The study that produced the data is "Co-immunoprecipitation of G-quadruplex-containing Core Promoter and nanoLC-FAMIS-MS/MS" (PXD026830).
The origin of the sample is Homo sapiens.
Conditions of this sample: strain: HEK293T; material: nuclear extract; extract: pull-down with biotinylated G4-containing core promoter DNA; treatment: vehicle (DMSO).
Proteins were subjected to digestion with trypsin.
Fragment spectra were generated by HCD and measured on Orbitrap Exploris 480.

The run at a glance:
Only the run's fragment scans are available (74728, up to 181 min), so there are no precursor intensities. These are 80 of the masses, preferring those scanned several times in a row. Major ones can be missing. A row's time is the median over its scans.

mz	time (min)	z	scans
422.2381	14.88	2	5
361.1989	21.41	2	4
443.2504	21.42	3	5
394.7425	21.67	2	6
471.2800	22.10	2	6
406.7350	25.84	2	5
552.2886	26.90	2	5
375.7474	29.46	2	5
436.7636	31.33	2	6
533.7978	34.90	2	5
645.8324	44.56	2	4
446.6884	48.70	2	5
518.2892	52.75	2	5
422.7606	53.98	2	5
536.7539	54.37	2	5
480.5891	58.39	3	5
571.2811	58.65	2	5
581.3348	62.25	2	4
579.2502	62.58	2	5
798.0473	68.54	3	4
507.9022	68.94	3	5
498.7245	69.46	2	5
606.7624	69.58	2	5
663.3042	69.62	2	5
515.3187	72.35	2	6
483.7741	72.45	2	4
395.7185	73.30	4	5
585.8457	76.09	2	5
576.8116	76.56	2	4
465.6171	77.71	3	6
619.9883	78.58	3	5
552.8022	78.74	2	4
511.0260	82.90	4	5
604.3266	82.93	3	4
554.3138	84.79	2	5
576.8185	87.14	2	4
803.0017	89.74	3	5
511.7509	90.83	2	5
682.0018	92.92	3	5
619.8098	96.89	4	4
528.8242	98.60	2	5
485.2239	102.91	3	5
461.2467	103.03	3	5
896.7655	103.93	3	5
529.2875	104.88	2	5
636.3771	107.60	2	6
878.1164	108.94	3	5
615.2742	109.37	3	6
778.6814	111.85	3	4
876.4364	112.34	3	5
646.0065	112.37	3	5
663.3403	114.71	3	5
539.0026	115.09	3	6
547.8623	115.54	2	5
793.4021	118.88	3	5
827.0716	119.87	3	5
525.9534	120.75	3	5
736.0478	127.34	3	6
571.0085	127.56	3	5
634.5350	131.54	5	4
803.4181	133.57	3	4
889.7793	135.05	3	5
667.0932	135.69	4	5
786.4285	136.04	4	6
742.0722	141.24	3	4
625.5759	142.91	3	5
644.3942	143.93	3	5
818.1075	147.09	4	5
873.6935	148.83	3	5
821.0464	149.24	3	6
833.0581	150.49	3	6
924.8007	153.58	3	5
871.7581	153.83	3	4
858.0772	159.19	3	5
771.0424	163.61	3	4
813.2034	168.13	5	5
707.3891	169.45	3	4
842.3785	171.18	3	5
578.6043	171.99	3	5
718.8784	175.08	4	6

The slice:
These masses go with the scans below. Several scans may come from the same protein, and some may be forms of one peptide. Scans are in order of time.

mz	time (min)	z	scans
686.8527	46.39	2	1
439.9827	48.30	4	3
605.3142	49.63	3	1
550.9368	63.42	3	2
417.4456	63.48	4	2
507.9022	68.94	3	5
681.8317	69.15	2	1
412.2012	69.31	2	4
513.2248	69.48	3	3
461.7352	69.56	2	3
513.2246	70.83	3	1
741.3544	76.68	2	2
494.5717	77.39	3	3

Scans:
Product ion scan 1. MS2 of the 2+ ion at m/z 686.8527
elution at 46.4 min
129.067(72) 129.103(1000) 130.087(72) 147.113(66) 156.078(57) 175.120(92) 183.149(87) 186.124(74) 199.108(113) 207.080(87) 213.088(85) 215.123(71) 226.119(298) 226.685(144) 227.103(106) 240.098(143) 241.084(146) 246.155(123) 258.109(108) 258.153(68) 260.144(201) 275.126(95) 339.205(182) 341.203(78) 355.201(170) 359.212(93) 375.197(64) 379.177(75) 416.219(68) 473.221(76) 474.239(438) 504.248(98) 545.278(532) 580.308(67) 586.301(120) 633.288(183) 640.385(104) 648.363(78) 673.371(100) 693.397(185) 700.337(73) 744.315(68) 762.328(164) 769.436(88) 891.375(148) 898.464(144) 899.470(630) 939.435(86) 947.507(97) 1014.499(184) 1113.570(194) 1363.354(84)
Fragment assignments: 207.080 y2, 260.144 b2, 339.205 int PQL, 341.203 b3-H2O, 355.201 int PEK, 359.212 b3, 474.239 b4, 545.278 y5, 580.308 int PEKPQ, 673.371 y6, 693.397 int PEKPQL, 700.337 b6, 899.470 y8, 1014.499 y9, 1113.570 y10
ID: KMVDPEKPQLGM
Confidence: 99%

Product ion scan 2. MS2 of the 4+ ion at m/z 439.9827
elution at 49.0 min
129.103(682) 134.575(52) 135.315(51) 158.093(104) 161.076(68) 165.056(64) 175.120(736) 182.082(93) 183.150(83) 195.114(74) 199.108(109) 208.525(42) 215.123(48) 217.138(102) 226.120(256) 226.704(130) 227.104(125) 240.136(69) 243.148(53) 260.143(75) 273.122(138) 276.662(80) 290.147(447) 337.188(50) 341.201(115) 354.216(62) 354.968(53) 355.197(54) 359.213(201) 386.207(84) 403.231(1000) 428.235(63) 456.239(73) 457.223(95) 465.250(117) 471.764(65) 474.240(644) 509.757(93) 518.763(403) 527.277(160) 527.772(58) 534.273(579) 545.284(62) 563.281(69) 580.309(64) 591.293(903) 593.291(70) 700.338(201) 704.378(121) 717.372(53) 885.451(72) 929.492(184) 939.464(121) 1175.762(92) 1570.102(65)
Against scan 1, this peptide measures about 384.21 Da heavier. The peaks in common include that scan's b2, b3, b4 and b6. Moved by the same mass: scan 1's y2 to 591.293 (y5 here), y5 to 929.492 (y8 here).
Fragment assignments: 158.093 y1-NH3, 175.120 y1, 199.108 int PE-CO, 226.120 int PQ, 227.104 int PE, 260.143 b2, 273.122 y2-NH3, 290.147 y2, 337.188 int PEK-H2O, 341.201 b3-H2O, 354.216 int KPQ, 355.197 int PEK, 359.213 b3, 386.207 y3-NH3, 403.231 y3, 456.239 y8-H2O++, 465.250 y8++, 474.240 b4, 518.763 b9-NH3++, 527.277 b9++, 534.273 y4, 580.309 int PEKPQ, 591.293 y5, 700.338 b6, 704.378 y6, 929.492 y8
ID: KMVDPEKPQLGMIDR
Confidence: 99%

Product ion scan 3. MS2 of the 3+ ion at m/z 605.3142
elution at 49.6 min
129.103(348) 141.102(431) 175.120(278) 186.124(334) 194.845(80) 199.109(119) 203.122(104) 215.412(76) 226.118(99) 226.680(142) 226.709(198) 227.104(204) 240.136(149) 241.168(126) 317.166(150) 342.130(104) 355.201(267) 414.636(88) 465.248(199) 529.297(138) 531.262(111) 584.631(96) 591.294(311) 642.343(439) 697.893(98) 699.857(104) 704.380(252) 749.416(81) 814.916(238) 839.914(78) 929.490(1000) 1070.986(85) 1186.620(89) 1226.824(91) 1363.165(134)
Against scan 2, the neutral mass is about 57.02 Da heavier. Recurring here: that scan's y1, y5, y6, y8 and y8++. Moved by the same mass: scan 2's b2 to 317.166, b4 to 531.262.
Fragment assignments: 175.120 y1, 186.124 b1, 199.109 int PE-CO, 226.118 int PQ, 227.104 int PE, 317.166 b2, 342.130 int DPE, 355.201 int PEK, 465.248 y8++, 529.297 y9++, 531.262 b4, 591.294 y5, 642.343 y11++, 699.857 y12++, 704.380 y6, 814.916 y14++, 929.490 y8, 1186.620 y10
ID: (cam)-KMVDPEKPQLGMIDR
Confidence: 60%
Also possible: K(cam)MVDPEKPQLGMIDR (30%)
Localization is not certain.

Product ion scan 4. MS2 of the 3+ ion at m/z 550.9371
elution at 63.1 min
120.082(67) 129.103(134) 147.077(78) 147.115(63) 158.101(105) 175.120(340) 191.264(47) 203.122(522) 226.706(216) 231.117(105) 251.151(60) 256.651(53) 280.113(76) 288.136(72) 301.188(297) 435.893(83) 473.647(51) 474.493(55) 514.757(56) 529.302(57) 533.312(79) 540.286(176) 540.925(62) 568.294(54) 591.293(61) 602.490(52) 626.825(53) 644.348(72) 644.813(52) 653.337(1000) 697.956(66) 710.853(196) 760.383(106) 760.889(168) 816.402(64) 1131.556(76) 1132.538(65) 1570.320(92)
Fragment assignments: 175.120 y1, 203.122 a2, 231.117 b2, 435.893 y11+++, 529.302 y9++, 591.293 y5, 644.813 y11-NH3++, 653.337 y11++, 710.853 y12++, 760.383 y13++, 760.889 y13++ M+1
ID: MVDPEKPQLGMIDR with a sodium ion in place of a proton (+21.982 Da); the site is not settled
Confidence: 40%

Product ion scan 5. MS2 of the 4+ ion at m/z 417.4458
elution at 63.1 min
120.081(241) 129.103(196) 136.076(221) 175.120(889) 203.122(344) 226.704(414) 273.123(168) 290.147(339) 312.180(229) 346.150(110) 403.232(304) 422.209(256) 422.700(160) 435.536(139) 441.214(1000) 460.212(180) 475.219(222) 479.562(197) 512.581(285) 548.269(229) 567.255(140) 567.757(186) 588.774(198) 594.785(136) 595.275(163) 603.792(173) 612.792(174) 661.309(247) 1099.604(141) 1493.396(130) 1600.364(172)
Relative to scan 2, this peptide measures about 90.15 Da lighter. Recurring here: scan 2's y1, y2 and y3.
Fragment assignments: 175.120 y1, 203.122 a2, 273.123 y2-NH3, 290.147 y2, 403.232 y3, 441.214 y11+++, 479.562 y12+++, 512.581 y13+++, 567.255 b10++, 567.757 b10++ M+1, 603.792 y10-H2O++, 612.792 y10++
ID: MVDPEKPQLGMIDR, carrying a calcium ion in place of two protons (+37.947 Da) at an undetermined site
Confidence: 90%

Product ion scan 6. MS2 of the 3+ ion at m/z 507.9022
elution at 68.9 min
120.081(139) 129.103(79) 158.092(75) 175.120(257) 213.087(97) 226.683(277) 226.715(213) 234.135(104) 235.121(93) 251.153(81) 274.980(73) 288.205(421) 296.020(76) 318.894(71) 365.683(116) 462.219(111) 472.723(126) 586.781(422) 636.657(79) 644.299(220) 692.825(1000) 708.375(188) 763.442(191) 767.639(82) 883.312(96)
Fragment assignments: 120.081 immonium F, 158.092 y1-NH3, 175.120 y1, 213.087 int PD, 235.121 b2, 288.205 y2, 462.219 y12+++, 472.723 y8++, 586.781 y10++, 644.299 y11++, 692.825 y12++, 708.375 y6
ID: HPDVEVDGFSELR, carrying a sodium ion in place of a proton (+21.982 Da) at an undetermined site
Confidence: 90%

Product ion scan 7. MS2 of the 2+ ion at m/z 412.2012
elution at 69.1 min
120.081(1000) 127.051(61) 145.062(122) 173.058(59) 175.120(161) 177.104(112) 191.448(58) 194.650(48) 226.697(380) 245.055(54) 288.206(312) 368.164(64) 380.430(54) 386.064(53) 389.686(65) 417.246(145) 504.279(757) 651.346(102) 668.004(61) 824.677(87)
Fragment assignments: 120.081 immonium F, 145.062 a2, 173.058 b2, 175.120 y1, 288.206 y2, 417.246 y3, 504.279 y4, 651.346 y5
ID: DGFSELR
Confidence: 99%

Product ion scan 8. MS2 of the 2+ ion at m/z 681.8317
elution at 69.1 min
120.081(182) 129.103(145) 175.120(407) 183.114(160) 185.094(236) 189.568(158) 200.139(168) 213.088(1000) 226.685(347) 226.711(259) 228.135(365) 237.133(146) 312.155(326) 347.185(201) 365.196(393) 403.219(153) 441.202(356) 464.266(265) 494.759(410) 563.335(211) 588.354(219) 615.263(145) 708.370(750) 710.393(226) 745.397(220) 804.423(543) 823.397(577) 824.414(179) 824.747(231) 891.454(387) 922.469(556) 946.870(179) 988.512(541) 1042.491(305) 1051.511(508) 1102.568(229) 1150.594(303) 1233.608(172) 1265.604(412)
Fragment assignments: 120.081 immonium F, 175.120 y1, 185.094 a2, 213.088 b2, 312.155 b3, 441.202 b4, 708.370 y6, 823.397 y7, 922.469 y8, 1051.511 y9, 1265.604 y11
ID: PDVEVDGFSELR
Confidence: 99%

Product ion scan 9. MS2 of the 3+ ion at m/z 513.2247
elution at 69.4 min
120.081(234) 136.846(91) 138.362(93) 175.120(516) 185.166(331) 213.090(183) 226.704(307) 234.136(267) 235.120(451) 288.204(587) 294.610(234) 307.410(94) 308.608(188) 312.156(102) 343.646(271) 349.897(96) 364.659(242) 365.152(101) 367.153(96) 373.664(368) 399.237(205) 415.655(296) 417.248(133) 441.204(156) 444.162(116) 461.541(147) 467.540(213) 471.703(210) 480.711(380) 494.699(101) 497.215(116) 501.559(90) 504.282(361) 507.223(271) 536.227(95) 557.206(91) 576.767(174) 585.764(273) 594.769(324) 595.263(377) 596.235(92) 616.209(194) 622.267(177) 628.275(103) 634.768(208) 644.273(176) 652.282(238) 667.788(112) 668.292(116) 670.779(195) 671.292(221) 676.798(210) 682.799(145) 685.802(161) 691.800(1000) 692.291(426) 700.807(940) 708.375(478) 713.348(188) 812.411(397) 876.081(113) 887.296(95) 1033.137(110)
Compared with scan 6, this peptide measures about 15.97 Da heavier. Shared peaks include that scan's b2, y1, y2 and y6. Moved by the same mass, divided by the ion's charge: that scan's y10++ to 594.769, y11++ to 652.282, y12++ to 700.807, y12+++ to 467.540.
Fragment assignments: 120.081 immonium F, 175.120 y1, 213.090 int PD, 235.120 b2, 288.204 y2, 308.608 b5++, 312.156 int PDV, 399.237 y3-H2O, 415.655 b7++, 417.248 y3, 444.162 b8++, 467.540 y12+++, 504.282 y4, 507.223 precursor-H2O+++, 536.227 y9-H2O++, 585.764 y10-H2O++, 594.769 y10++, 616.209 b5, 652.282 y11++, 691.800 y12-H2O++, 692.291 y12-NH3++, 700.807 y12++, 708.375 y6
ID: HPDVEVDGFSELR plus a calcium ion in place of two protons (+37.947 Da), site not determined
Confidence: 90%

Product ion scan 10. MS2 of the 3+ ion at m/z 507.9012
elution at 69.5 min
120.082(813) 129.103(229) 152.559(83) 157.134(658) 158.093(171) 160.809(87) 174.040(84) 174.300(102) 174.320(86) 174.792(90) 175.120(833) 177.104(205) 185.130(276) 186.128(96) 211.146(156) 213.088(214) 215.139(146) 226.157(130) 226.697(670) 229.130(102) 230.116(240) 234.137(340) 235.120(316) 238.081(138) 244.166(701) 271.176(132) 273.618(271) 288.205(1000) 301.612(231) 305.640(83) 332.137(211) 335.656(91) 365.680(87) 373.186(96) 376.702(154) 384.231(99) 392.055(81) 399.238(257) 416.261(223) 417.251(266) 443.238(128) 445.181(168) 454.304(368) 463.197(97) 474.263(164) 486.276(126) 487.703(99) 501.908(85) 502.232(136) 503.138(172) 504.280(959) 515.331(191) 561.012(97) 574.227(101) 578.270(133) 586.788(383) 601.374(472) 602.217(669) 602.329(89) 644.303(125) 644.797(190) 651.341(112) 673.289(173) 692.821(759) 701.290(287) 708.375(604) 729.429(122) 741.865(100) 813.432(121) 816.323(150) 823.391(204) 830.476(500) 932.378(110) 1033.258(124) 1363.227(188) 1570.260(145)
Same precursor as scan 6. A modification may sit on another residue here, which would move the fragments between the two sites. Shared peaks include that scan's b2, y1, y2, y6, y10++, y11++ and y12++.
Fragment assignments: 120.082 immonium F, 158.093 y1-NH3, 175.120 y1, 213.088 int PD, 235.120 b2, 271.176 y2-NH3, 288.205 y2, 332.137 b3-H2O, 399.238 y3-H2O, 417.251 y3, 486.276 y4-H2O, 501.908 precursor-H2O+++, 502.232 precursor-NH3+++, 504.280 y4, 578.270 y10-NH3++, 586.788 y10++, 644.303 y11++, 651.341 y5, 692.821 y12++, 708.375 y6, 823.391 y7
ID: HPDVEVDGFSELR plus a sodium ion in place of a proton (+21.982 Da), site not determined
Confidence: 90%

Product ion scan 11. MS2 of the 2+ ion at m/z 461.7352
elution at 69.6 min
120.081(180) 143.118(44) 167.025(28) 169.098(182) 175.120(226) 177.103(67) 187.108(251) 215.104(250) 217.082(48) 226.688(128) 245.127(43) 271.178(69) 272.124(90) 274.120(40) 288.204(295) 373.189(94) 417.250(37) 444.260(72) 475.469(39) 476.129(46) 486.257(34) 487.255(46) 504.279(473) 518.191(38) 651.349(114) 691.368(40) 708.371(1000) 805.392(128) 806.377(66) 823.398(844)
Compared with scan 7, the neutral mass is about 99.07 Da heavier. The peaks in common include that scan's y1, y2, y3, y4 and y5. Shifted by that mass: that scan's b2 to 272.124 (b3 here).
Fragment assignments: 120.081 immonium F, 175.120 y1, 187.108 a2, 215.104 b2, 217.082 int SE, 271.178 y2-NH3, 272.124 b3, 288.204 y2, 417.250 y3, 487.255 y4-NH3, 504.279 y4, 651.349 y5, 708.371 y6, 805.392 y7-H2O, 806.377 y7-NH3, 823.398 y7
ID: VDGFSELR
Confidence: 99%

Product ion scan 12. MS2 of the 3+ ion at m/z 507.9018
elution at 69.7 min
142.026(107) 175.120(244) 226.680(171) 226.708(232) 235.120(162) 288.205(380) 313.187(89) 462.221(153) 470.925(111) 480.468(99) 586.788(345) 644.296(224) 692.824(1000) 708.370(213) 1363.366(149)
The same precursor as scan 6. A modification may sit on another residue here, which would move the fragments between the two sites. Recurring here: that scan's b2, y1, y2, y6, y10++, y11++, y12++ and y12+++.
Fragment assignments: 175.120 y1, 235.120 b2, 288.205 y2, 462.221 y12+++, 586.788 y10++, 644.296 y11++, 692.824 y12++, 708.370 y6
ID: HPDVEVDGFSELR with a sodium ion in place of a proton (+21.982 Da); the site is not settled
Confidence: 90%

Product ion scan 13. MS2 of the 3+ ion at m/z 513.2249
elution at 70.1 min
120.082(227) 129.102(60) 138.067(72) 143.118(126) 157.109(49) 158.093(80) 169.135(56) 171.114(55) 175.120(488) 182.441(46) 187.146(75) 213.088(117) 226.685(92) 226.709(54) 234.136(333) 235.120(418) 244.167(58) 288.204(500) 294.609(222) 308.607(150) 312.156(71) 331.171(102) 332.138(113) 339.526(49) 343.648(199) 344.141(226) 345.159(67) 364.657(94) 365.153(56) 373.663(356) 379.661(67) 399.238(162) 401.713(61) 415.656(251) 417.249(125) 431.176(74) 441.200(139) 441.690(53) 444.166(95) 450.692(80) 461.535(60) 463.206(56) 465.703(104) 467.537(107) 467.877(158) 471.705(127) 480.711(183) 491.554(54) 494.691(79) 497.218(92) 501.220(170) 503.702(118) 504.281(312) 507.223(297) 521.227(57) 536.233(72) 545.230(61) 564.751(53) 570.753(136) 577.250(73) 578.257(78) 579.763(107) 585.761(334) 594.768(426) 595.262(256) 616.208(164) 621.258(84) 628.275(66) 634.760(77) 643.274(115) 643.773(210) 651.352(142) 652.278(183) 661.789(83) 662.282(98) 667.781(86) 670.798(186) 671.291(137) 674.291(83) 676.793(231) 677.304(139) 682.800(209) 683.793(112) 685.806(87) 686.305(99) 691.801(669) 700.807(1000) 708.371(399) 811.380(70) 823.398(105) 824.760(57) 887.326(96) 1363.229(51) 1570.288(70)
Same precursor as scan 9. A modification may sit on another residue here, which would move the fragments between the two sites. Shared peaks include that scan's y2, y3, y4, y6, y10++, y11++, y12++ and y12+++.
Fragment assignments: 120.082 immonium F, 157.109 y1-H2O, 158.093 y1-NH3, 175.120 y1, 213.088 int PD, 235.120 b2, 288.204 y2, 312.156 int PDV, 332.138 b3-H2O, 399.238 y3-H2O, 415.656 b7++, 417.249 y3, 431.176 y7++, 441.200 int PDVE, 444.166 b8++, 467.537 y12+++, 471.705 y8-H2O++, 480.711 y8++, 504.281 y4, 507.223 precursor-H2O+++, 536.233 y9-H2O++, 545.230 y9++, 578.257 b5, 585.761 y10-H2O++, 594.768 y10++, 643.274 y11-H2O++, 643.773 y11-NH3++, 651.352 y5, 652.278 y11++, 691.801 y12-H2O++, 700.807 y12++, 708.371 y6, 887.326 b8
ID: HPDVEVDGFSELR + a calcium ion in place of two protons (+37.947 Da) (site open)
Confidence: 90%

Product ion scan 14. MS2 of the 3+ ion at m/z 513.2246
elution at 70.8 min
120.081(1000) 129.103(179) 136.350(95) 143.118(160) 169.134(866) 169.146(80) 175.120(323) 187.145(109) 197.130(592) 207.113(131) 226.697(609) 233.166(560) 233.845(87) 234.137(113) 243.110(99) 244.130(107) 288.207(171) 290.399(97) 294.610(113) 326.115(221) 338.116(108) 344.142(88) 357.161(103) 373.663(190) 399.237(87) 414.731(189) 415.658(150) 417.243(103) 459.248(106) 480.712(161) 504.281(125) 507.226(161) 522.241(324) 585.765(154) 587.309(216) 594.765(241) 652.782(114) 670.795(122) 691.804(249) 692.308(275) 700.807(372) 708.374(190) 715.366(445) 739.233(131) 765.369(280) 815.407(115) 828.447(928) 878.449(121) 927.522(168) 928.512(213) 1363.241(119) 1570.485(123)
Same precursor as scan 9. A modification may sit on another residue here, which would move the fragments between the two sites. Shared peaks include that scan's b7++, y1, y2, y3, y4, y6, y10++ and y12++.
Fragment assignments: 120.081 immonium F, 175.120 y1, 244.130 y4-NH3++, 288.207 y2, 399.237 y3-H2O, 415.658 b7++, 417.243 y3, 480.712 y8++, 504.281 y4, 507.226 precursor-H2O+++, 585.765 y10-H2O++, 594.765 y10++, 691.804 y12-H2O++, 692.308 y12-NH3++, 700.807 y12++, 708.374 y6
ID: HPDVEVDGFSELR with a calcium ion in place of two protons (+37.947 Da); the site is not settled
Confidence: 90%

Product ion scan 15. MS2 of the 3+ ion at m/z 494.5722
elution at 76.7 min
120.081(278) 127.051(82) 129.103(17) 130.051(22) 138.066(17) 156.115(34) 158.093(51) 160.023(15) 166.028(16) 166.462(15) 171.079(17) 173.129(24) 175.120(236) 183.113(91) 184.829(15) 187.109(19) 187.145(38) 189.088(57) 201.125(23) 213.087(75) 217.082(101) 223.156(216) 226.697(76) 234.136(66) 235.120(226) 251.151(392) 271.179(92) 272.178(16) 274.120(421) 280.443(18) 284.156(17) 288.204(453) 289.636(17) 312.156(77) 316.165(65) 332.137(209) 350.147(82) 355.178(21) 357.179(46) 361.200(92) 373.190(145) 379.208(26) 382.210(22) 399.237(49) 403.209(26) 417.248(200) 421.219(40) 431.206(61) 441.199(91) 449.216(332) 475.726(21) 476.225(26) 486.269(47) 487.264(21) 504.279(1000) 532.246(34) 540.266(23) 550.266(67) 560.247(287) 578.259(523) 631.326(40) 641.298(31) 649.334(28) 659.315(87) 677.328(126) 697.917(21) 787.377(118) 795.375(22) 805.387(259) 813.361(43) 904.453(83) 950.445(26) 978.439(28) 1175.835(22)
Against scan 10, this peptide measures about 39.99 Da lighter. The peaks in common include scan 10's b2, y1, y2, y3 and y4.
Fragment assignments: 120.081 immonium F, 158.093 y1-NH3, 175.120 y1, 189.088 int SE-CO, 213.087 int PD, 217.082 int SE, 235.120 b2, 271.179 y2-NH3, 288.204 y2, 289.636 b5++, 312.156 int PDV, 332.137 b3-H2O, 350.147 b3, 399.237 y3-H2O, 417.248 y3, 421.219 a4, 431.206 b4-H2O, 441.199 int PDVE, 449.216 b4, 486.269 y4-H2O, 504.279 y4, 540.266 int PDVEV, 550.266 a5, 560.247 b5-H2O, 578.259 b5, 649.334 a6, 659.315 b6-H2O, 677.328 b6, 787.377 y7-H2O, 805.387 y7, 813.361 b8-H2O, 904.453 y8, 950.445 a9, 978.439 b9
ID: HPDVEVD(-h2o)GFSELR
Confidence: 85%

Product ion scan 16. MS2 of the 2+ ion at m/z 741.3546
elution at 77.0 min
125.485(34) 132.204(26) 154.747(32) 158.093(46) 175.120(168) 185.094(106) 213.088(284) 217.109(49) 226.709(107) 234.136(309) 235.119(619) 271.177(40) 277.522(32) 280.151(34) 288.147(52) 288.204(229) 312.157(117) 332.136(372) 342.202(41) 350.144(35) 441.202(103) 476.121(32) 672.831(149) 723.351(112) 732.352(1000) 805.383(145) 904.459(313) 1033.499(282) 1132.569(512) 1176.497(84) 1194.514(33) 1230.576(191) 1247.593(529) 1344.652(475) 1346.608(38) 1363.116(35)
Fragment assignments: 158.093 y1-NH3, 175.120 y1, 185.094 int PD-CO, 213.088 int PD, 217.109 b2-H2O, 235.119 b2, 271.177 y2-NH3, 288.204 y2, 312.157 int PDV, 332.136 b3-H2O, 350.144 b3, 441.202 int PDVE, 672.831 y12++, 732.352 precursor-H2O++, 805.383 y7, 904.459 y8, 1033.499 y9, 1132.569 y10, 1176.497 b11-H2O, 1194.514 b11, 1230.576 y11-NH3, 1247.593 y11, 1344.652 y12
ID: HPDVEVDGFS(-h2o)ELR
Confidence: 35%
Also possible: HPDVEVD(-h2o)GFSELR (30%); HPDVEVDGFSE(-h2o)LR (20%)
Localization is not certain.

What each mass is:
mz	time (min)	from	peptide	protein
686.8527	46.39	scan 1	KMVDPEKPQLGM	PARP1
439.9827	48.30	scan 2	KMVDPEKPQLGMIDR	PARP1
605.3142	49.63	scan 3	(cam)-KMVDPEKPQLGMIDR (site uncertain)	PARP1
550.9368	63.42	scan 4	MVDPEKPQLGMIDR, carrying a sodium ion in place of a proton (+21.982 Da) at an undetermined site (only a guess)	PARP1, if the peptide is right
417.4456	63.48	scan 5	MVDPEKPQLGMIDR with a calcium ion in place of two protons (+37.947 Da); the site is not settled	PARP1
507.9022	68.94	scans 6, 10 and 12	HPDVEVDGFSELR plus a sodium ion in place of a proton (+21.982 Da), site not determined	PARP1
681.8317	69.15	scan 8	PDVEVDGFSELR	PARP1
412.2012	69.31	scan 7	DGFSELR	PARP1
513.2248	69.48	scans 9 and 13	HPDVEVDGFSELR plus a calcium ion in place of two protons (+37.947 Da), site not determined	PARP1
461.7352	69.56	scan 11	VDGFSELR	PARP1
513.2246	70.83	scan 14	HPDVEVDGFSELR with a calcium ion in place of two protons (+37.947 Da) (unlocalised)	PARP1
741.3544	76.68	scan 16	HPDVEVDGFS(-h2o)ELR (site uncertain)	PARP1
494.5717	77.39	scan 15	HPDVEVD(-h2o)GFSELR	PARP1

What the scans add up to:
- Scans 1, 2, 3, 5, 6, 7, 8, 9, 10, 11, 12, 13, 14, 15 and 16: 7 peptides of Poly [ADP-ribose] polymerase 1 (PARP1, P09874). These scans cover residues 66-78 and 142-156 of its 1014 residues. Scan 4 may belong here too.